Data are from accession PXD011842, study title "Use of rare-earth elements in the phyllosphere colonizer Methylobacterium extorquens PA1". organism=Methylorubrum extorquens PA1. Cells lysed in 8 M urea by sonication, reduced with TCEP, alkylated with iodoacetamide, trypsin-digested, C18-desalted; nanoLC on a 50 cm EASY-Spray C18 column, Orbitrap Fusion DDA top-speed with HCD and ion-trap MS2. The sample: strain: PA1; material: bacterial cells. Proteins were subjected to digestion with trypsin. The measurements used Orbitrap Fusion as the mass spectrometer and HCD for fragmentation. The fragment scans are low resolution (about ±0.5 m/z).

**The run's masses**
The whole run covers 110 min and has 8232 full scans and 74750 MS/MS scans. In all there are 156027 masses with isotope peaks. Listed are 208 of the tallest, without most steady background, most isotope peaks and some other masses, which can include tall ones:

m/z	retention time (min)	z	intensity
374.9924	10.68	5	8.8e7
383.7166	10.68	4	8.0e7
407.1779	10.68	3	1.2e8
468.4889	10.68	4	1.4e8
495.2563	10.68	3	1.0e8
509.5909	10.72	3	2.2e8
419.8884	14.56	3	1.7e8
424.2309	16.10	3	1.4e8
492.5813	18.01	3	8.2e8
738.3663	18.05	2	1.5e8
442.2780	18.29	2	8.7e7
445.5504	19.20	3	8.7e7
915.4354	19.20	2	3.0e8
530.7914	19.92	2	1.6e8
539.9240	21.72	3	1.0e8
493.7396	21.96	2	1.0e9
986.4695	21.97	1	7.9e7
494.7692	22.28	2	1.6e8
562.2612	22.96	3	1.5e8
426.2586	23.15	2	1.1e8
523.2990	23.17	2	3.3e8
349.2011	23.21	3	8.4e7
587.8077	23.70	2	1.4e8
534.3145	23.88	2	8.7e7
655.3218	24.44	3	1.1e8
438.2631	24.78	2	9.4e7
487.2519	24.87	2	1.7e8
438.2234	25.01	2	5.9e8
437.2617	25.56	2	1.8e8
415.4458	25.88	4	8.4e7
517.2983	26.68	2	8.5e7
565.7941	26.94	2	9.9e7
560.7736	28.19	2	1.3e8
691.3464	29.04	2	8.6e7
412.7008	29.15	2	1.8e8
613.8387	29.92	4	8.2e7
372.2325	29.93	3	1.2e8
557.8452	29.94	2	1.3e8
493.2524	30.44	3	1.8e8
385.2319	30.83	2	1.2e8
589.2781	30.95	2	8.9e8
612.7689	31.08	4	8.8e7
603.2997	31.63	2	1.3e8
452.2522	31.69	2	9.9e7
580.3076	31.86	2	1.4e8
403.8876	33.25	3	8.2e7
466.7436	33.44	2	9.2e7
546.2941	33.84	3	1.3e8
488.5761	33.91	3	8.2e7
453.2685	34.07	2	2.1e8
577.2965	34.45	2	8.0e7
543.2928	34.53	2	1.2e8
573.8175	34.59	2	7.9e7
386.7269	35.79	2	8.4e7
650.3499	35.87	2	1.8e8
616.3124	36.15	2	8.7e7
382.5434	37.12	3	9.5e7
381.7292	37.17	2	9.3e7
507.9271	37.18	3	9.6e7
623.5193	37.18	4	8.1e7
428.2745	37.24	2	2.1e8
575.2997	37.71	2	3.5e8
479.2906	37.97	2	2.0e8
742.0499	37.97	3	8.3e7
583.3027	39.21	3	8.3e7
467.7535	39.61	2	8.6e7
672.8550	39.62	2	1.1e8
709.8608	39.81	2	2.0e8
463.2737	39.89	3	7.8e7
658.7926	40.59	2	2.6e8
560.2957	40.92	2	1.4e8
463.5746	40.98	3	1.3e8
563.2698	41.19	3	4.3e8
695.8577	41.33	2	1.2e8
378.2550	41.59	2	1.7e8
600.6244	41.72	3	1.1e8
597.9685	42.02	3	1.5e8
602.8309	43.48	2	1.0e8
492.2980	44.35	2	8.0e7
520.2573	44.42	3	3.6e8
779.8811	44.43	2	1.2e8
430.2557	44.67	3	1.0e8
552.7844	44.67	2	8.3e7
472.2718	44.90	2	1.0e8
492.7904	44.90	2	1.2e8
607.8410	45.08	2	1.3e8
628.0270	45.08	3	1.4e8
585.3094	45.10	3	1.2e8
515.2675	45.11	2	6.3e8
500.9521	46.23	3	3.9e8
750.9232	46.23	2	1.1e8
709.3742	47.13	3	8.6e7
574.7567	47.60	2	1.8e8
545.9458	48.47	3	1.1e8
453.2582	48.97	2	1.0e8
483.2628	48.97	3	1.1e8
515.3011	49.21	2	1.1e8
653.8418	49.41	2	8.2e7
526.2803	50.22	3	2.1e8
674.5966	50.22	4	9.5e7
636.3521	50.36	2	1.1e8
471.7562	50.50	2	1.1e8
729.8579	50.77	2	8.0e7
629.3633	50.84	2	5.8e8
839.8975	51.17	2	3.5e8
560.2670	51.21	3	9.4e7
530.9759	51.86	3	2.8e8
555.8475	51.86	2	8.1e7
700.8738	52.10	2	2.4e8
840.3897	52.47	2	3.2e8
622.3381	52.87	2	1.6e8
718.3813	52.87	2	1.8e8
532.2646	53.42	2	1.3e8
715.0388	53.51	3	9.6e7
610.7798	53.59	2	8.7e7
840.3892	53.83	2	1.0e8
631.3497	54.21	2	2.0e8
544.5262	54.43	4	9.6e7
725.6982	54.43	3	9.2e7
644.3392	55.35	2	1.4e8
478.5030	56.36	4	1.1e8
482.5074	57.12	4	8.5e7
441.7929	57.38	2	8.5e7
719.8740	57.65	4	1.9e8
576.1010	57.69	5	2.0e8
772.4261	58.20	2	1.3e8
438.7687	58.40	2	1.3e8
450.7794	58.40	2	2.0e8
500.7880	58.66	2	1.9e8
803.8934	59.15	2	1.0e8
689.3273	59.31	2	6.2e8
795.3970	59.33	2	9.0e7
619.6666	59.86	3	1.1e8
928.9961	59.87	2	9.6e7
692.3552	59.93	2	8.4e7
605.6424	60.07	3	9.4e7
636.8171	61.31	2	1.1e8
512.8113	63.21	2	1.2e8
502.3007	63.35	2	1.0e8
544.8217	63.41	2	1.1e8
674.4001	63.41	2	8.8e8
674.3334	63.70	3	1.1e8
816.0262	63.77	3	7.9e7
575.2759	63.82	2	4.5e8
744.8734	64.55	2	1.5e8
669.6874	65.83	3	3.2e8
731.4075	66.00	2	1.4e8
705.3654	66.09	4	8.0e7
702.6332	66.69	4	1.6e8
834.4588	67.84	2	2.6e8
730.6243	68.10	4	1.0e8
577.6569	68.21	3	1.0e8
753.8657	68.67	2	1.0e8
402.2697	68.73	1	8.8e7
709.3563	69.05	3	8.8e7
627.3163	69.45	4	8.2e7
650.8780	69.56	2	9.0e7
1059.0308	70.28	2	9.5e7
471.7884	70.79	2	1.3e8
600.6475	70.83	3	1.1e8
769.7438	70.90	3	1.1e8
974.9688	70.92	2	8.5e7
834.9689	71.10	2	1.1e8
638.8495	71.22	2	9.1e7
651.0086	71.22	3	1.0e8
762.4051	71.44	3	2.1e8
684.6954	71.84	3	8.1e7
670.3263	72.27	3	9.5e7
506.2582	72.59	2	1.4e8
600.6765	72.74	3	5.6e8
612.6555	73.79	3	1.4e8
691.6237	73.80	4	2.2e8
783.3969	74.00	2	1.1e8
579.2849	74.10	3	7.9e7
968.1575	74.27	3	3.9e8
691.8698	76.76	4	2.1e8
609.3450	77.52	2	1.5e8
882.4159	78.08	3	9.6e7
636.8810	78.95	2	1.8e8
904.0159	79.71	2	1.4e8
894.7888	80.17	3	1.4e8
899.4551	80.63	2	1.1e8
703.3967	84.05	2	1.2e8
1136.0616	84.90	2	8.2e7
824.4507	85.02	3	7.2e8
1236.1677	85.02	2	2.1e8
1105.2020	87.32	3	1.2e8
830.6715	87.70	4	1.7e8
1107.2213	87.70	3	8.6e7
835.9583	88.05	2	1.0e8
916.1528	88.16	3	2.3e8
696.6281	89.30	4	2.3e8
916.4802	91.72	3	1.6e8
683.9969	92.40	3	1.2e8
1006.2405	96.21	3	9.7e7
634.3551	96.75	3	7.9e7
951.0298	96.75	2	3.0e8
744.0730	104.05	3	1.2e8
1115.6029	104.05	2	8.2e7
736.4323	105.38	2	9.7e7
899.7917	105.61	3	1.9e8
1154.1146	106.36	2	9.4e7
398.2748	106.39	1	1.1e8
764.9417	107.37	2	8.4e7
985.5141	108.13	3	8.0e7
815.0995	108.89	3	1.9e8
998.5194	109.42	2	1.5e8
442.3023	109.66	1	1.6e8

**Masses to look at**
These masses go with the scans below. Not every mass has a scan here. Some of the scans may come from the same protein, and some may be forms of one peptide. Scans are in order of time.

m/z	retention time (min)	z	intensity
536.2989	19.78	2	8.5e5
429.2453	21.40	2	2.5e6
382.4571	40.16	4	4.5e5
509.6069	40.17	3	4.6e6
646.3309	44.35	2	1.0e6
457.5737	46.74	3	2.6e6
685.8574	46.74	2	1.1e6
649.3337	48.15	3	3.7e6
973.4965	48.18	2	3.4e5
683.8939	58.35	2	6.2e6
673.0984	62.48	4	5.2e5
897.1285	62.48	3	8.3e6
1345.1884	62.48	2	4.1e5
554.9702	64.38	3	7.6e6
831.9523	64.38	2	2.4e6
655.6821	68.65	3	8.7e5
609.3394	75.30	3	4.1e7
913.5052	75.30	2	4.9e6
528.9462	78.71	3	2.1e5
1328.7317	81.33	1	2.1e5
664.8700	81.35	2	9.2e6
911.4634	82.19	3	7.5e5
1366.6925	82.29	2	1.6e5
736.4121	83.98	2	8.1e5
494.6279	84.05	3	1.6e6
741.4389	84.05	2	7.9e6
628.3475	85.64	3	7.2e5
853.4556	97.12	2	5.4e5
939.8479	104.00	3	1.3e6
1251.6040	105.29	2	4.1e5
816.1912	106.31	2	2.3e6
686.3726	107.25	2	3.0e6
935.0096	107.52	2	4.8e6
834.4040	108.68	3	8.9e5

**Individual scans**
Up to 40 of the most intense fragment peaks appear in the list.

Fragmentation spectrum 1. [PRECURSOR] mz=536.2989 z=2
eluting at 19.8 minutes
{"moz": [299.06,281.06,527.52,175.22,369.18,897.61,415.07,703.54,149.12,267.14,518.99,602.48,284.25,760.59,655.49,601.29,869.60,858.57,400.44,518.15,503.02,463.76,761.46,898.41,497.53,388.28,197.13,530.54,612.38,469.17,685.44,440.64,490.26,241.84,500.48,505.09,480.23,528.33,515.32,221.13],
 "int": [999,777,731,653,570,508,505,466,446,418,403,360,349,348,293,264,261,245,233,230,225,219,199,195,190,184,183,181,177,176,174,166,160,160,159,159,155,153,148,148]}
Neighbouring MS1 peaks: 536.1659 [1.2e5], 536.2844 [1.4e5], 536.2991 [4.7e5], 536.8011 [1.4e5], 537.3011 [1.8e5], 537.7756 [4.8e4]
Explained peaks: no ion series assigned
Best match: unassigned

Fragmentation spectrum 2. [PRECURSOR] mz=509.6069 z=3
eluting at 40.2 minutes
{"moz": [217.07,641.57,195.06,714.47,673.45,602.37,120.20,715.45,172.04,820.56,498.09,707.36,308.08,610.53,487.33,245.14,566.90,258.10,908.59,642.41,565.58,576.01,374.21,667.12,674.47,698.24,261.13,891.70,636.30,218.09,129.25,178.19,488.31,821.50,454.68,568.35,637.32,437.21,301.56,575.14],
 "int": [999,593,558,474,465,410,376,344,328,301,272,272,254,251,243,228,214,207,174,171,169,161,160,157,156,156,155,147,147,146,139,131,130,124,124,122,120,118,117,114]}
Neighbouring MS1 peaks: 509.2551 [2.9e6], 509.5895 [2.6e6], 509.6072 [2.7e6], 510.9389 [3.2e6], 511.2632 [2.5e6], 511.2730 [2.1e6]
Explained peaks:
374.21	y3
487.33	y4
602.37	y5
673.45	y6
820.56	y7
575.14	y11++
610.53	y12++
667.12	y13++
195.06	b2
308.08	b3
636.30	b7
707.36	b8
437.21	y8-H2O++
568.35	b12-H2O++
120.20	imm. F
674.47	y6 iso1
821.50	y7 iso1
Best match: GHLAGEAAFADLAKR
Est. probability: 99%

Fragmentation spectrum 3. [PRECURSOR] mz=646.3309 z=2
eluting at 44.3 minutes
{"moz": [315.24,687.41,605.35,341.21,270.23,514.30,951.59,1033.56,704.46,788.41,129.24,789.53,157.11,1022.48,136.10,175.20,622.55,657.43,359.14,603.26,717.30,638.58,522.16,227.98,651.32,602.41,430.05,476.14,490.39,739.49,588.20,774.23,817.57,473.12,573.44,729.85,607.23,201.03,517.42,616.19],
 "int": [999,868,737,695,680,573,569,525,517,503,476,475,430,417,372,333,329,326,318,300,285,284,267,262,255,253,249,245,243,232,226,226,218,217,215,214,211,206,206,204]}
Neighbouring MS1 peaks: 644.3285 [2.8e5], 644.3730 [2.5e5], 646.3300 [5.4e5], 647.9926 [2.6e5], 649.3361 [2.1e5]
Explained peaks:
315.24	y3
517.42	y5
588.20	y6
717.30	y7
359.14	y7++
788.41	y8
951.59	y9
1022.48	y10
157.11	b2
270.23	b3
341.21	b4
704.46	b7
129.24	a2 or y1-H2O
136.10	imm. Y
Best match: GVIAYAEASDPAK
Est. probability: 99%

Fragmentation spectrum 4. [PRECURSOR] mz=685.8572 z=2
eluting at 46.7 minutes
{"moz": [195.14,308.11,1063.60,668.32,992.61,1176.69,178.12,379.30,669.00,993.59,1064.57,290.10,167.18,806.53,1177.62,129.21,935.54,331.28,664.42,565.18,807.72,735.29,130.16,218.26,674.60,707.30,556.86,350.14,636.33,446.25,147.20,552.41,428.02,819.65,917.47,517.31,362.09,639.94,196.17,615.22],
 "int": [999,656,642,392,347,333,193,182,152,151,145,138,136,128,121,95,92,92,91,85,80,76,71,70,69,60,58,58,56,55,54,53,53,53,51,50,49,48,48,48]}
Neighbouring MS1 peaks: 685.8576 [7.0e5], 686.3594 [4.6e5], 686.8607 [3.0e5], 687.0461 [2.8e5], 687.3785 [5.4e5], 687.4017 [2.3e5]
Compared with scan 2, this peptide measures about 156.10 Da lighter. Recurring here: scan 2's b2, b3, b7 and b8. Shifted by that mass: that scan's y3 to 218.26 (y2 here), y4 to 331.28 (y3 here), y5 to 446.25 (y4 here), y6 to 517.31 (y5 here), y7 to 664.42 (y6 here).
Explained peaks:
147.20	y1
218.26	y2
331.28	y3
446.25	y4
517.31	y5
664.42	y6
806.53	y8
935.54	y9
992.61	y10
1063.60	y11
1176.69	y12
195.14	b2
308.11	b3
379.30	b4
565.18	b6
636.33	b7
707.30	b8
129.21	y1-H2O
917.47	y9-H2O
178.12	b2-NH3
290.10	b3-H2O
167.18	a2
807.72	y8 iso1
993.59	y10 iso1
1064.57	y11 iso1
1177.62	y12 iso1
Best match: GHLAGEAAFADLAK
Est. probability: 99%

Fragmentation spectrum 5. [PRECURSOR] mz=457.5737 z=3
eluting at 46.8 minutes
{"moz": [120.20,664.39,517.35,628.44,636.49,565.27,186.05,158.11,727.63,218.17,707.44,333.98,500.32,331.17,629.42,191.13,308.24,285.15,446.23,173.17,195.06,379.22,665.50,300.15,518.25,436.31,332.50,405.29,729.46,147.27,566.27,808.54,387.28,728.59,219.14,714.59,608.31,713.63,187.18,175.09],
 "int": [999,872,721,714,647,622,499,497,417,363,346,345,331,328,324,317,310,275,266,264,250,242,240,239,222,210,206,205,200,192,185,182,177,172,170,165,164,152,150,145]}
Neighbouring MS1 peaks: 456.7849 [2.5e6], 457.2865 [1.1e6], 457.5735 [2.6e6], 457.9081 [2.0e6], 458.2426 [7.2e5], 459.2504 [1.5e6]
The same neutral mass as scan 4, in a different charge state and at about the same time. The peaks in common include that scan's b6, b8, y1, y2, y3, y4, y5 and y6.
Explained peaks:
147.27	y1
218.17	y2
331.17	y3
446.23	y4
517.35	y5
664.39	y6
195.06	b2
308.24	b3
379.22	b4
436.31	b5
565.27	b6
707.44	b8
120.20	imm. F
518.25	y5 iso1
566.27	b6 iso1
665.50	y6 iso1
Best match: GHLAGEAAFADLAK
Est. probability: 99%

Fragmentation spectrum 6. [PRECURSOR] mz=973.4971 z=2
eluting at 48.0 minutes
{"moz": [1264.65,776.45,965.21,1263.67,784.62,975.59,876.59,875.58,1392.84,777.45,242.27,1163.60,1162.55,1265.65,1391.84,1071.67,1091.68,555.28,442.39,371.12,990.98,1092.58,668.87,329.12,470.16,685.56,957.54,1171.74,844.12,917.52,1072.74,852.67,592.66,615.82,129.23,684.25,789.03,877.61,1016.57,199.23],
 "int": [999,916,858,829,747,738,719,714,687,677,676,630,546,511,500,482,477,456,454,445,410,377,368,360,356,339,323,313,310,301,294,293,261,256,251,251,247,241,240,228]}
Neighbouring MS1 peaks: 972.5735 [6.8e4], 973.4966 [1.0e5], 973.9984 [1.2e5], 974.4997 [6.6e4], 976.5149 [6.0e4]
Explained peaks:
776.45	y6
875.58	y7
1091.68	y9
1162.55	y10
1263.67	y11
1391.84	y12
242.27	b2
371.12	b3
442.39	b4
555.28	b5
784.62	b7
1071.67	b10
1072.74	b10 iso1
1092.58	y9 iso1
Best match: IQEALKTATDVPLAC(+57.02)C(+57.02)R
Est. probability: 99%

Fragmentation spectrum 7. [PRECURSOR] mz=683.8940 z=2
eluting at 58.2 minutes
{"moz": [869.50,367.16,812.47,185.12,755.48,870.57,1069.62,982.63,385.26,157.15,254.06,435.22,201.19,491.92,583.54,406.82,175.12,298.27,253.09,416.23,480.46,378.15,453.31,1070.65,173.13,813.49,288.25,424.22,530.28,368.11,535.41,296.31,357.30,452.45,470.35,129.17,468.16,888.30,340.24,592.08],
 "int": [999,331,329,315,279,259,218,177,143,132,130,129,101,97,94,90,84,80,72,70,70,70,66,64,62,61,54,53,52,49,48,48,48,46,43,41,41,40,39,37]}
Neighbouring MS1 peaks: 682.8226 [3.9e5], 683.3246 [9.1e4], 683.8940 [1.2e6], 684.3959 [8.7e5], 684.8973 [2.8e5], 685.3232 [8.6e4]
Explained peaks:
175.12	y1
288.25	y2
416.23	y4
530.28	y5
755.48	y7
378.15	y7++
812.47	y8
406.82	y8++
869.50	y9
435.22	y9++
982.63	y10
491.92	y10++
1069.62	y11
535.41	y11++
592.08	y12++
185.12	b2
298.27	b3
385.26	b4
367.16	b4-H2O
480.46	b5-H2O
357.30	a4
470.35	a5
157.15	a2 or y1-H2O
368.11	b4-H2O iso1
813.49	y8 iso1
870.57	y9 iso1
1070.65	y11 iso1
Best match: ALLSLGGPQNGAIR
Est. probability: 99%

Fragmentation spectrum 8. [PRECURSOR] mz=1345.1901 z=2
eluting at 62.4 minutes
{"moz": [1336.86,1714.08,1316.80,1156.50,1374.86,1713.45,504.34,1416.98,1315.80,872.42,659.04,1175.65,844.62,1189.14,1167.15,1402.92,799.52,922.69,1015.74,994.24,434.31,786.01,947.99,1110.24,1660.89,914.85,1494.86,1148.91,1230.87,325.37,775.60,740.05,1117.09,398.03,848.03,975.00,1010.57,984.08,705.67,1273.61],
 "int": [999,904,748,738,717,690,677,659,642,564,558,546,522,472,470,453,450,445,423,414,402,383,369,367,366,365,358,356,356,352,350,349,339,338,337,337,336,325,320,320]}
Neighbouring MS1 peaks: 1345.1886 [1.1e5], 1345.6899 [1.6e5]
Explained peaks:
1315.80	y13
1416.98	y14
914.85	y18++
1316.80	y26++
504.34	b5
775.60	b8
1273.61	b13
1374.86	b14
844.62	b9-H2O
Best match: GVIAYAEASDPAKTPAETETAAGVLTR
Est. probability: 60%
Close rivals: other, probability 40%

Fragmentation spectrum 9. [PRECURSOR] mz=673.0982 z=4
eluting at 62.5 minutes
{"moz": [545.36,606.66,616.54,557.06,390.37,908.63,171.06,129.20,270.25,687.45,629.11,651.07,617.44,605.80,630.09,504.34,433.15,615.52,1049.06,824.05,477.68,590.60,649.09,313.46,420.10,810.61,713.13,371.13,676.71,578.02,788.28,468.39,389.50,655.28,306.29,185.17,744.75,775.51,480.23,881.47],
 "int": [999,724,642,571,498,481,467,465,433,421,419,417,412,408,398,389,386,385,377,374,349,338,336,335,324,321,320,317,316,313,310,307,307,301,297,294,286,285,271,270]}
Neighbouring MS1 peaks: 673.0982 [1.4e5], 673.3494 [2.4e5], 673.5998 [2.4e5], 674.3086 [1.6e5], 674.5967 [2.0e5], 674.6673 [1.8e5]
Explained peaks:
389.50	y3
545.36	y5
616.54	y6
687.45	y7
270.25	b3
504.34	b5
775.51	b8
480.23	b10-H2O++
129.20	a2
Best match: GVIAYAEASDPAKTPAETETAAGVLTR
Est. probability: 90%

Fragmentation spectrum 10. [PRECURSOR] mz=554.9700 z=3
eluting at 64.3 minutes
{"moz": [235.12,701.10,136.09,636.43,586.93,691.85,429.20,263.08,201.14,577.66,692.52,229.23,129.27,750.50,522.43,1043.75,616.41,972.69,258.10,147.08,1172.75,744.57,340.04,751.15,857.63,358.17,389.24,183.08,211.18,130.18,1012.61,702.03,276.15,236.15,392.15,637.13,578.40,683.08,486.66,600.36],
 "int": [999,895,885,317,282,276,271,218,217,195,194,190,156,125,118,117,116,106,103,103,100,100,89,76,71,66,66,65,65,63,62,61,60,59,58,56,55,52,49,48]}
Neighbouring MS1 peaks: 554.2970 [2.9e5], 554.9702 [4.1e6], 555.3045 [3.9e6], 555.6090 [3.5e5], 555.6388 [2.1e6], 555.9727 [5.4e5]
Explained peaks:
147.08	y1
276.15	y2
389.24	y3
616.41	y5
744.57	y6
857.63	y7
429.20	y7++
972.69	y8
1043.75	y9
522.43	y9++
1172.75	y10
586.93	y10++
636.43	y11++
701.10	y12++
263.08	b2
392.15	b3
129.27	y1-H2O
235.12	a2
136.09	imm. Y
Best match: YVEVEADLKQVLEK
Est. probability: 99%

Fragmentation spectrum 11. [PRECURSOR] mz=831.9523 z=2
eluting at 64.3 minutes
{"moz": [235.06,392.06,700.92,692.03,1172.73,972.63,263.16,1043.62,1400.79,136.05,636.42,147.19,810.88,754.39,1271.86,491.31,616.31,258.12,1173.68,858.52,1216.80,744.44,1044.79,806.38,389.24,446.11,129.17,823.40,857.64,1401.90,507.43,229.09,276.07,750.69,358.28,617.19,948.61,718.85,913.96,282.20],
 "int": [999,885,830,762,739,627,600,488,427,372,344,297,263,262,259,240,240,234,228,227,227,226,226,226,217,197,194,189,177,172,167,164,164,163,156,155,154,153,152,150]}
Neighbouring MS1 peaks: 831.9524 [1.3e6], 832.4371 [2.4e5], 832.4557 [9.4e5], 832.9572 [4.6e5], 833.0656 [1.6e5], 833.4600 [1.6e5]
Same neutral mass as scan 10, in a different charge state and at about the same time. The peaks in common include scan 10's y5, y6, y7, y8, y9, y10, y11++ and y12++.
Explained peaks:
147.19	y1
276.07	y2
389.24	y3
616.31	y5
744.44	y6
857.64	y7
972.63	y8
1043.62	y9
1172.73	y10
1271.86	y11
636.42	y11++
1400.79	y12
700.92	y12++
750.69	y13++
263.16	b2
392.06	b3
491.31	b4
806.38	b7
129.17	y1-H2O
258.12	y2-H2O
692.03	y12-H2O++
235.06	a2
1044.79	y9 iso1
1173.68	y10 iso1
1401.90	y12 iso1
Best match: YVEVEADLKQVLEK
Est. probability: 99%

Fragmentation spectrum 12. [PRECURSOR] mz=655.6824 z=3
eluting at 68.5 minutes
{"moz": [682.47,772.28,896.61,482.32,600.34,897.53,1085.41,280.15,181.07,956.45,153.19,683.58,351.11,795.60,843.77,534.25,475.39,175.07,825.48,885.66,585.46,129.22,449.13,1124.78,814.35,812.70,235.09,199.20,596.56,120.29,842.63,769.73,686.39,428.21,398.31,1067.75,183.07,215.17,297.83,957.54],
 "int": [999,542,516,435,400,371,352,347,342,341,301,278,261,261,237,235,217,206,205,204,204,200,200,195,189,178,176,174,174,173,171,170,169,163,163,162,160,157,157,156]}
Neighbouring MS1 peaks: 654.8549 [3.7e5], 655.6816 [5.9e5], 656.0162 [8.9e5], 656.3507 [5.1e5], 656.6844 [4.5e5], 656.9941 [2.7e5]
Explained peaks:
175.07	y1
482.32	y4
682.47	y6
795.60	y7
398.31	y7++
896.61	y8
534.25	y10++
843.77	y17++
181.07	b1
280.15	b2
351.11	b3
585.46	b5
956.45	b10
153.19	a1
683.58	y6 iso1
897.53	y8 iso1
957.54	b10 iso1
Best match: (+43.01)-HVAYAADAGGLTISLGHLR
Est. probability: 70%
Close rivals: other, probability 30%

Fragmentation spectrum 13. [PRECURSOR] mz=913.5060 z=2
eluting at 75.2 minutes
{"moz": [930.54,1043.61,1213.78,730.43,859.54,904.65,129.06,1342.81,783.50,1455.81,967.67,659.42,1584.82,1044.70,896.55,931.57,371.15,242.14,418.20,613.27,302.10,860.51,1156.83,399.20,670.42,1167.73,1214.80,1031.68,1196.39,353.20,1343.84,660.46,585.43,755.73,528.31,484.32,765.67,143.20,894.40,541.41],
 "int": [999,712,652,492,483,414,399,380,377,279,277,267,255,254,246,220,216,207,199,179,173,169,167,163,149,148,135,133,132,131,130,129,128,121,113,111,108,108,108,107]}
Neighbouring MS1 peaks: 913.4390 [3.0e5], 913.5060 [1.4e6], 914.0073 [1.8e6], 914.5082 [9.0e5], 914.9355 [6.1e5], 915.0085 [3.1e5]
Explained peaks:
418.20	y3
659.42	y6
730.43	y7
859.54	y8
930.54	y9
1043.61	y10
1156.83	y11
1213.78	y12
1342.81	y13
1455.81	y14
1584.82	y15
242.14	b2
371.15	b3
484.32	b4
613.27	b5
670.42	b6
783.50	b7
896.55	b8
967.67	b9
1167.73	b11
353.20	b3-H2O
585.43	a5
904.65	precursor-H2O++
660.46	y6 iso1
860.51	y8 iso1
931.57	y9 iso1
1044.70	y10 iso1
1214.80	y12 iso1
1343.84	y13 iso1
Best match: LKELEGLLAEAGALNER
Est. probability: 99%

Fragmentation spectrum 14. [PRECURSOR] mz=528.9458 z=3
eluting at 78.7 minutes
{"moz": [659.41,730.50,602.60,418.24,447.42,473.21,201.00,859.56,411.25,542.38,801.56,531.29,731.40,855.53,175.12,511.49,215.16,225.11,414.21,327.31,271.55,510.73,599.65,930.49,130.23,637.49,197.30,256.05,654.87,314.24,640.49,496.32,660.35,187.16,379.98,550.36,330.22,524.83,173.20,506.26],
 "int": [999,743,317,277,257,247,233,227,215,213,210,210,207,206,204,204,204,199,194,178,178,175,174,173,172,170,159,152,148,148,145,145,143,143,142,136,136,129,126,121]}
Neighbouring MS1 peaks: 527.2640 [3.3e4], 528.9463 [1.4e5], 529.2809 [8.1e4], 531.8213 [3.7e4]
Against scan 13, this peptide measures about 241.18 Da lighter. Recurring here: that scan's y3, y6, y7, y8 and y9. Shifted by that mass: scan 13's b7 to 542.38 (b5 here).
Explained peaks:
175.12	y1
418.24	y3
531.29	y4
602.60	y5
659.41	y6
330.22	y6++
730.50	y7
859.56	y8
930.49	y9
542.38	b5
855.53	b8
225.11	b2-H2O
411.25	b4-H2O
637.49	b6-H2O
215.16	a2
660.35	y6 iso1
731.40	y7 iso1
Best match: ELEGLLAEAGALNER
Est. probability: 99%

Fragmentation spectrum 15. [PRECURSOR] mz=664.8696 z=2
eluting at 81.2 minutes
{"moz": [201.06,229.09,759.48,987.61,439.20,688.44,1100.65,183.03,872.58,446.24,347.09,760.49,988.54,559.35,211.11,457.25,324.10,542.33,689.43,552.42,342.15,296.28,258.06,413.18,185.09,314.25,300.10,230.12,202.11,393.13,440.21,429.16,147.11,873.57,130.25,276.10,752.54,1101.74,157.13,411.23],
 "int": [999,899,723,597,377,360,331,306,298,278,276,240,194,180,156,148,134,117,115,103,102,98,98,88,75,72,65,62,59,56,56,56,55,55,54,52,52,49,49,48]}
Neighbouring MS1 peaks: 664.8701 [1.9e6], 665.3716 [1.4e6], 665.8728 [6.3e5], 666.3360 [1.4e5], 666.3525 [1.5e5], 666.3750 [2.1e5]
Explained peaks:
147.11	y1
276.10	y2
347.09	y3
446.24	y4
559.35	y5
688.44	y6
759.48	y7
872.58	y8
987.61	y9
1100.65	y10
229.09	b2
342.15	b3
457.25	b4
130.25	y1-NH3
211.11	b2-H2O
324.10	b3-H2O
439.20	b4-H2O
552.42	b5-H2O
752.54	b7-H2O
201.06	a2
314.25	a3
542.33	a5 or y5-NH3
689.43	y6 iso1
760.49	y7 iso1
873.57	y8 iso1
988.54	y9 iso1
1101.74	y10 iso1
Best match: EVIDLAEIVAEK
Est. probability: 99%

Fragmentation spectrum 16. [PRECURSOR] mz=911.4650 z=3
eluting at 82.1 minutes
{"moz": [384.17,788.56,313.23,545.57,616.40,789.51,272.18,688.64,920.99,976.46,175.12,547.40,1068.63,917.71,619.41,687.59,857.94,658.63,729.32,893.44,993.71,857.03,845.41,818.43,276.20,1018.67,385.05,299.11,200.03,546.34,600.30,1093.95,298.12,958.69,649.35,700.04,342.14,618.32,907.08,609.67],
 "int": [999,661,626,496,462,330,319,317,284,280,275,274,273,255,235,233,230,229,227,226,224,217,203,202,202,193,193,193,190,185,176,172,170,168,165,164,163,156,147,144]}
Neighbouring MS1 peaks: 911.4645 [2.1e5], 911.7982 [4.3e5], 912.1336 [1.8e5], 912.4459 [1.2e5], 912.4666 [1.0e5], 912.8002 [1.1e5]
Compared with scan 9, this peptide measures about 43.01 Da heavier. Recurring here: that scan's y5, y6 and y7. Moved by the same mass: that scan's b3 to 313.23, b5 to 547.40, b8 to 818.43.
Explained peaks:
175.12	y1
276.20	y2
545.57	y5
616.40	y6
687.59	y7
788.56	y8
917.71	y9
1018.67	y10
658.63	y13++
857.03	y17++
993.71	y20++
1093.95	y22++
845.41	y25+++
200.03	b2
313.23	b3
384.17	b4
547.40	b5
618.32	b6
818.43	b8
857.94	b17++
600.30	b6-H2O
385.05	b4 iso1
789.51	y8 iso1
Best match: (+43.01)-GVIAYAEASDPAKTPAETETAAGVLTR
Est. probability: 90%

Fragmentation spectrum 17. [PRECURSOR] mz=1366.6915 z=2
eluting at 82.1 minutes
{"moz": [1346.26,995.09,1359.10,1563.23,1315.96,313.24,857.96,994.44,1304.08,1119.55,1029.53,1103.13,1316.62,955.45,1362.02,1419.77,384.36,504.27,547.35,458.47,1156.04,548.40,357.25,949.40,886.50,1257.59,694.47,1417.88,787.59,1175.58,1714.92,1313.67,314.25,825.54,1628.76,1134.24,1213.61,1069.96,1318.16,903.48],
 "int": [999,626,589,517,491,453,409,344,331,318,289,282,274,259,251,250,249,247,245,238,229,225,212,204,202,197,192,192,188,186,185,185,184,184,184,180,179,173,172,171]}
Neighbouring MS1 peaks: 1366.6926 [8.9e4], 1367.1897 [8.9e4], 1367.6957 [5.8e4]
Explained peaks: no ion series assigned
Best match: no reliable match

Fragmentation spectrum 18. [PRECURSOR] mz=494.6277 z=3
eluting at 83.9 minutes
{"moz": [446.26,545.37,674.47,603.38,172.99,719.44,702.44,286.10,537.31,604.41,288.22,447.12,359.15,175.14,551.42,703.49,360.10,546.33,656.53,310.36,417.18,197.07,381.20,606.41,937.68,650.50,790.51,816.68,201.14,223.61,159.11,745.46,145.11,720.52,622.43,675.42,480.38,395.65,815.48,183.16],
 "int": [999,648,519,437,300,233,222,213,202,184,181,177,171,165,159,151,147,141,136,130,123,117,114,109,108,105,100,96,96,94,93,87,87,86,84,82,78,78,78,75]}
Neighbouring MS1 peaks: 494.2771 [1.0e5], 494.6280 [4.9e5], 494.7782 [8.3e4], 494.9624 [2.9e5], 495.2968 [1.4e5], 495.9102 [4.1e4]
Explained peaks:
175.14	y1
288.22	y2
359.15	y3
446.26	y4
545.37	y5
674.47	y6
745.46	y7
417.18	y8++
197.07	b2
480.38	b5
650.50	b7
937.68	b10
815.48	y8-NH3
719.44	b8-H2O
790.51	b9-H2O
395.65	b9-H2O++
537.31	b6 or y11++
447.12	y4 iso1
546.33	y5 iso1
675.42	y6 iso1
720.52	b8-H2O iso1
Best match: VPVLAGLSAEVSALR
Est. probability: 99%

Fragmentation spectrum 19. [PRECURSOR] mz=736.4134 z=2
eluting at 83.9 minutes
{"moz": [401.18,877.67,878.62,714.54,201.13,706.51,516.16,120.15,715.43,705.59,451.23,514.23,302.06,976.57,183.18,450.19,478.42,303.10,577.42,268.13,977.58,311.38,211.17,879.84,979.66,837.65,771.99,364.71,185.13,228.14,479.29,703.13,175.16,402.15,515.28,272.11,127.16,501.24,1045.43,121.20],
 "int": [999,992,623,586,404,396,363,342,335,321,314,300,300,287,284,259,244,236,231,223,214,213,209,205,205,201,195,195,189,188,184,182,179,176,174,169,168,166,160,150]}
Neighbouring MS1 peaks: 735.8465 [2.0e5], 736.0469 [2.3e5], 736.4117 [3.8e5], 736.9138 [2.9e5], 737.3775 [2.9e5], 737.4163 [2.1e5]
Explained peaks:
175.16	y1
401.18	y3
514.23	y4
714.54	y6
877.67	y7
976.57	y8
211.17	b2-H2O
268.13	b3-H2O
478.42	b5-H2O
577.42	b6-H2O
201.13	a2
402.15	y3 iso1
715.43	y6 iso1
878.62	y7 iso1
977.58	y8 iso1
Best match: EVGPLVYSLLPER
Est. probability: 99%

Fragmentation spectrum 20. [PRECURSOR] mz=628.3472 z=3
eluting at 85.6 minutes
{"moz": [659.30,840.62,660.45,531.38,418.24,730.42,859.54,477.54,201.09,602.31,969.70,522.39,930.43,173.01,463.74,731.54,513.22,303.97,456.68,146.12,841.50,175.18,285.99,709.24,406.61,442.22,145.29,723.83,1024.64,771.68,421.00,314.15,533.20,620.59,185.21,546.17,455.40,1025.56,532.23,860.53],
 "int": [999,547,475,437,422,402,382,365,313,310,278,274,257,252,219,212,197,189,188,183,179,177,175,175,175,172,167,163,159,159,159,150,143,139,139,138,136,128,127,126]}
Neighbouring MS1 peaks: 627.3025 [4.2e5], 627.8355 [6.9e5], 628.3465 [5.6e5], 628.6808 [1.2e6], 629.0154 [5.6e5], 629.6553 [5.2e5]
Explained peaks:
175.18	y1
303.97	y2
418.24	y3
531.38	y4
602.31	y5
659.30	y6
730.42	y7
859.54	y8
930.43	y9
522.39	y10++
840.62	b7
421.00	b7++
477.54	b8++
1024.64	b9
532.23	y4 iso1
660.45	y6 iso1
731.54	y7 iso1
841.50	b7 iso1
860.53	y8 iso1
1025.56	b9 iso1
Best match: (+57.02)-LKELEGLLAEAGALNER
Est. probability: 40%
Close rivals: other, probability 60%

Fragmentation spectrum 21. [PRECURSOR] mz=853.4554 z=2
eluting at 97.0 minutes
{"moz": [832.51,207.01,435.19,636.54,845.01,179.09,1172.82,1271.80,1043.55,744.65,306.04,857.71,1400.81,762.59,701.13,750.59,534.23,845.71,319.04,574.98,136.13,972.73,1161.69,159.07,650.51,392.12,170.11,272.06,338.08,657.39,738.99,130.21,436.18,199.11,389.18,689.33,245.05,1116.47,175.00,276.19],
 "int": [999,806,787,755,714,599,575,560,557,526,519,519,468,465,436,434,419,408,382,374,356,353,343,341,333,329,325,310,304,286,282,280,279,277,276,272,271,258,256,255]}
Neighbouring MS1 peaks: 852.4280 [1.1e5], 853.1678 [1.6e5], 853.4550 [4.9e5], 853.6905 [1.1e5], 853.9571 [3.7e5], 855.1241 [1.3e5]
Against scan 11, this peptide measures about 43.01 Da heavier. Recurring here: that scan's y8, y9, y10, y11, y11++, y12, y12++ and y13++. Moved by the same mass: scan 11's b2 to 306.04, b3 to 435.19, b4 to 534.23.
Explained peaks:
276.19	y2
389.18	y3
744.65	y6
857.71	y7
972.73	y8
1043.55	y9
1172.82	y10
1271.80	y11
636.54	y11++
1400.81	y12
701.13	y12++
750.59	y13++
207.01	b1
306.04	b2
435.19	b3
534.23	b4
130.21	y1-NH3
179.09	a1
136.13	imm. Y
436.18	b3 iso1
Best match: (+43.01)-YVEVEADLKQVLEK
Est. probability: 90%

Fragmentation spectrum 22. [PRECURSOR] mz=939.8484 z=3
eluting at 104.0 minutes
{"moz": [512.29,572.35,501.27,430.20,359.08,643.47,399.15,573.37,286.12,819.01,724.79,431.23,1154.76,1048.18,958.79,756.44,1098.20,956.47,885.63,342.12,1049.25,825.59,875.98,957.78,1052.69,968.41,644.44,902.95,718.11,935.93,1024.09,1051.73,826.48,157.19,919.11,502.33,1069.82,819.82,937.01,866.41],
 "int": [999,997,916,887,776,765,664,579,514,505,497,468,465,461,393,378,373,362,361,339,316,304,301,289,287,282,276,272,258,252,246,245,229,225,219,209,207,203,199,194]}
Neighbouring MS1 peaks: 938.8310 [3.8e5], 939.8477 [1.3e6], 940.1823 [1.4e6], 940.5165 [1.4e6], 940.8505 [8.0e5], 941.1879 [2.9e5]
Explained peaks:
359.08	y3
430.20	y4
501.27	y5
572.35	y6
643.47	y7
756.44	y8
885.63	y9
956.47	y10
286.12	b3
399.15	b4
512.29	b5
1051.73	b10
157.19	y1-H2O
866.41	b16-NH3++ or b16-H2O++
502.33	y5 iso1
644.44	y7 iso1
Best match: ADVILIVGNRPWDGELIAEIAAAAPSR
Est. probability: 99%

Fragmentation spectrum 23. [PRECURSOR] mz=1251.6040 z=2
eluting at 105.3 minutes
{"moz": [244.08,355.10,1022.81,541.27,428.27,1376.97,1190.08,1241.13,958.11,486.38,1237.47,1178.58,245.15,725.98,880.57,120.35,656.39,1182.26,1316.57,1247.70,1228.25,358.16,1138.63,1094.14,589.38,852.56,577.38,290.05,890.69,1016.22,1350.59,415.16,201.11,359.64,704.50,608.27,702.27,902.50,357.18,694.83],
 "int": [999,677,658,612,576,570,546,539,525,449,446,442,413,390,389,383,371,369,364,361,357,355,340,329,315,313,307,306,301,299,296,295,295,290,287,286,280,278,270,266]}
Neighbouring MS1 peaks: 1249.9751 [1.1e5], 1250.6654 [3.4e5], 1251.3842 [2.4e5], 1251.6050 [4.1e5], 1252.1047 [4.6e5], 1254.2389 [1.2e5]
Explained peaks:
244.08	y2
357.18	y3
577.38	y5
852.56	y8
1022.81	y10
355.10	b4-H2O
486.38	b5-H2O
589.38	a6
120.35	imm. F
Best match: TLTGMIADDVEAFDAVM(+15.99)GAYGLPK at M+1
Est. probability: 60%
Close rivals: other, probability 40%

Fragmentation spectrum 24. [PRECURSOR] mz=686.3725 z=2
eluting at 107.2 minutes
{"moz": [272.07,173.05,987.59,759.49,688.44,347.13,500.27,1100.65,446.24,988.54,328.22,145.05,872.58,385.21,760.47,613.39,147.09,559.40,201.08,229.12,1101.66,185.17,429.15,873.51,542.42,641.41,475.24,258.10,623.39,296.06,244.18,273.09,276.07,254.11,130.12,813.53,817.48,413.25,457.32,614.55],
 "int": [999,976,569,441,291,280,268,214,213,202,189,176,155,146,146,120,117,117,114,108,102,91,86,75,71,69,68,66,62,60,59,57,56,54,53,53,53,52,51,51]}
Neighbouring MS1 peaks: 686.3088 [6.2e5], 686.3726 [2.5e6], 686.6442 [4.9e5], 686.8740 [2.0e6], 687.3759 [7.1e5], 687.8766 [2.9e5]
Relative to scan 15, this peptide measures about 43.01 Da heavier. Recurring here: that scan's y3, y4, y5, y6, y7, y8, y9 and y10. Shifted by that mass: that scan's b2 to 272.07, b3 to 385.21, b4 to 500.27.
Explained peaks:
147.09	y1
276.07	y2
347.13	y3
446.24	y4
559.40	y5
688.44	y6
759.49	y7
872.58	y8
987.59	y9
1100.65	y10
173.05	b1
272.07	b2
385.21	b3
500.27	b4
613.39	b5
813.53	b7
130.12	y1-NH3
258.10	y2-H2O
254.11	b2-H2O
145.05	a1
244.18	a2
614.55	b5 iso1
760.47	y7 iso1
873.51	y8 iso1
988.54	y9 iso1
1101.66	y10 iso1
Best match: (+43.01)-EVIDLAEIVAEK
Est. probability: 90%

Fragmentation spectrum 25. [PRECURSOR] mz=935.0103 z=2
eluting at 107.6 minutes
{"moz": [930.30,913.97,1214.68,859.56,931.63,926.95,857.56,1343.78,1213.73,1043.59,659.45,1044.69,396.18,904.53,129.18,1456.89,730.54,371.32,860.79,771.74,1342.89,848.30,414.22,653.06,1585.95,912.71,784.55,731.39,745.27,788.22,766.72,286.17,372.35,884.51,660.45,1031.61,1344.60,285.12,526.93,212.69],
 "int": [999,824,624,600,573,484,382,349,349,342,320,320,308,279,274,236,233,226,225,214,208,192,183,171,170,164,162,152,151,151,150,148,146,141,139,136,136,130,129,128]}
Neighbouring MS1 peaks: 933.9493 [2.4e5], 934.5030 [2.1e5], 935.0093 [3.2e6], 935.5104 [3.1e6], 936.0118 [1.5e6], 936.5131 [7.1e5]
Explained peaks:
659.45	y6
730.54	y7
859.56	y8
930.30	y9
1043.59	y10
1213.73	y12
1342.89	y13
285.12	b2
414.22	b3
848.30	b16++
286.17	y2-H2O
396.18	b3-H2O
926.95	precursor-NH3++
660.45	y6 iso1
Best match: LK(+43.01)ELEGLLAEAGALNER
Est. probability: 45%
Close rivals: (+43.01)-LKELEGLLAEAGALNER, probability 40%; other, probability 15%
The fragments leave the site open.

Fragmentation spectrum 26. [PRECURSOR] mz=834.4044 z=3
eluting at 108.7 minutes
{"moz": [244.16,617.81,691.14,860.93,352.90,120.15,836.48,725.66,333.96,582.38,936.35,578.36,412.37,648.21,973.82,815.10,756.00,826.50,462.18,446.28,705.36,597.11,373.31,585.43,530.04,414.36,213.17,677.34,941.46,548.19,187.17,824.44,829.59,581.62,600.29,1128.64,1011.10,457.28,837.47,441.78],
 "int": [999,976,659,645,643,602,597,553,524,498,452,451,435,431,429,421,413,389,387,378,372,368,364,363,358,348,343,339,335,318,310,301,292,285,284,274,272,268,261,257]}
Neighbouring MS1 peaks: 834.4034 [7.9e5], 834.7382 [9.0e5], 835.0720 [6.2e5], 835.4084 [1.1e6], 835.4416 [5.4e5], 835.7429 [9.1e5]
Explained peaks:
244.16	y2
414.36	y4
648.21	y6
705.36	y7
836.48	y8
373.31	b4
581.62	b11++
691.14	b13++
824.44	b16-H2O++
187.17	a2
120.15	imm. F
837.47	y8 iso1
Best match: TLTGM(+15.99)IADDVEAFDAVMGAYGLPK
Est. probability: 75%
Close rivals: TLTGMIADDVEAFDAVM(+15.99)GAYGLPK, probability 15%
The fragments leave the site open.

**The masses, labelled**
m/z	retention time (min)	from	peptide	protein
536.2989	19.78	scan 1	unknown	-
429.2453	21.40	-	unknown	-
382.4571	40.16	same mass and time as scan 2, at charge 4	GHLAGEAAFADLAKR	Tungsten-containing formylmethanofuran dehydrogenase, subunit B (A0ABF7PFG9)
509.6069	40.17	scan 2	GHLAGEAAFADLAKR	Tungsten-containing formylmethanofuran dehydrogenase, subunit B (A0ABF7PFG9)
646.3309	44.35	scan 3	GVIAYAEASDPAK	Tungsten-containing formylmethanofuran dehydrogenase, subunit B (A0ABF7PFG9)
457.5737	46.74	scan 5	GHLAGEAAFADLAK	Tungsten-containing formylmethanofuran dehydrogenase, subunit B (A0ABF7PFG9)
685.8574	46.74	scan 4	GHLAGEAAFADLAK	Tungsten-containing formylmethanofuran dehydrogenase, subunit B (A0ABF7PFG9)
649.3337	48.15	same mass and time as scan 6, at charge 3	IQEALKTATDVPLAC(+57.02)C(+57.02)R	Methenyltetrahydrofolate cyclohydrolase (A0A1S1P9A3)
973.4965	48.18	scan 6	IQEALKTATDVPLAC(+57.02)C(+57.02)R	Methenyltetrahydrofolate cyclohydrolase (A0A1S1P9A3)
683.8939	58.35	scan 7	ALLSLGGPQNGAIR	Tungsten-containing formylmethanofuran dehydrogenase, subunit B (A0ABF7PFG9)
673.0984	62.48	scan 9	GVIAYAEASDPAKTPAETETAAGVLTR	Tungsten-containing formylmethanofuran dehydrogenase, subunit B (A0ABF7PFG9)
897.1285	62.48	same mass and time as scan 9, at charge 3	GVIAYAEASDPAKTPAETETAAGVLTR	Tungsten-containing formylmethanofuran dehydrogenase, subunit B (A0ABF7PFG9)
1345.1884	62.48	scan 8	GVIAYAEASDPAKTPAETETAAGVLTR (uncertain)	Tungsten-containing formylmethanofuran dehydrogenase, subunit B (A0ABF7PFG9), if the peptide is right
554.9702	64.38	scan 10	YVEVEADLKQVLEK	Methenyltetrahydrofolate cyclohydrolase (A0A1S1P9A3)
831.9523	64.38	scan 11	YVEVEADLKQVLEK	Methenyltetrahydrofolate cyclohydrolase (A0A1S1P9A3)
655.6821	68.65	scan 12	(+43.01)-HVAYAADAGGLTISLGHLR (uncertain)	Tungsten-containing formylmethanofuran dehydrogenase, subunit B (A0ABF7PFG9), if the peptide is right
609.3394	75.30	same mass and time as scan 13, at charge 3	LKELEGLLAEAGALNER	Methenyltetrahydrofolate cyclohydrolase (A0A1S1P9A3)
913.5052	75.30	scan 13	LKELEGLLAEAGALNER	Methenyltetrahydrofolate cyclohydrolase (A0A1S1P9A3)
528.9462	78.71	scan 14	ELEGLLAEAGALNER	Methenyltetrahydrofolate cyclohydrolase (A0A1S1P9A3)
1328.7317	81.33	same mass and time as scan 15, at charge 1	EVIDLAEIVAEK	Methenyltetrahydrofolate cyclohydrolase (A0A1S1P9A3)
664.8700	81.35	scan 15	EVIDLAEIVAEK	Methenyltetrahydrofolate cyclohydrolase (A0A1S1P9A3)
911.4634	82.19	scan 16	(+43.01)-GVIAYAEASDPAKTPAETETAAGVLTR	Tungsten-containing formylmethanofuran dehydrogenase, subunit B (A0ABF7PFG9)
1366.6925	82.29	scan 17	unknown	-
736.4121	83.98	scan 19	EVGPLVYSLLPER	Pseudouridine synthase (A0A1S1P911)
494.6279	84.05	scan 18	VPVLAGLSAEVSALR	Tungsten-containing formylmethanofuran dehydrogenase, subunit B (A0ABF7PFG9)
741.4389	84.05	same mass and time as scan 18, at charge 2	VPVLAGLSAEVSALR	Tungsten-containing formylmethanofuran dehydrogenase, subunit B (A0ABF7PFG9)
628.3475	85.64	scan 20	(+57.02)-LKELEGLLAEAGALNER (only a guess)	Methenyltetrahydrofolate cyclohydrolase (A0A1S1P9A3), if the peptide is right
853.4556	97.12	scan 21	(+43.01)-YVEVEADLKQVLEK	Methenyltetrahydrofolate cyclohydrolase (A0A1S1P9A3)
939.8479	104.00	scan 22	ADVILIVGNRPWDGELIAEIAAAAPSR	Tungsten-containing formylmethanofuran dehydrogenase, subunit B (A0ABF7PFG9)
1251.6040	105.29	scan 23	TLTGMIADDVEAFDAVM(+15.99)GAYGLPK at M+1 (uncertain)	Methenyltetrahydrofolate cyclohydrolase (A0A1S1P9A3), if the peptide is right
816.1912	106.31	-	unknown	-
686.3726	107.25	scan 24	(+43.01)-EVIDLAEIVAEK	Methenyltetrahydrofolate cyclohydrolase (A0A1S1P9A3)
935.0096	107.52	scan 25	LK(+43.01)ELEGLLAEAGALNER (site uncertain)	Methenyltetrahydrofolate cyclohydrolase (A0A1S1P9A3)
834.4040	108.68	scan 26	TLTGM(+15.99)IADDVEAFDAVMGAYGLPK (site uncertain)	Methenyltetrahydrofolate cyclohydrolase (A0A1S1P9A3)

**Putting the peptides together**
- Scans 2, 3, 4, 5, 7, 9, 16, 18 and 22: 7 peptides of Tungsten-containing formylmethanofuran dehydrogenase, subunit B (Mext_1827, A0ABF7PFG9, Methylorubrum extorquens). These scans cover residues 28-42, 87-113, 122-135, 159-173 and 324-350 of its 362 residues. Scans 8 and 12 may belong here too.
- Scans 6, 10, 11, 13, 14, 15, 21, 24, 25 and 26: 6 peptides of Methenyltetrahydrofolate cyclohydrolase (BK022_03810, A0A1S1P9A3, Methylorubrum extorquens). These scans cover residues 51-64, 71-94, 107-123, 127-138 and 182-198 of its 208 residues. Scans 20 and 23 may belong here too.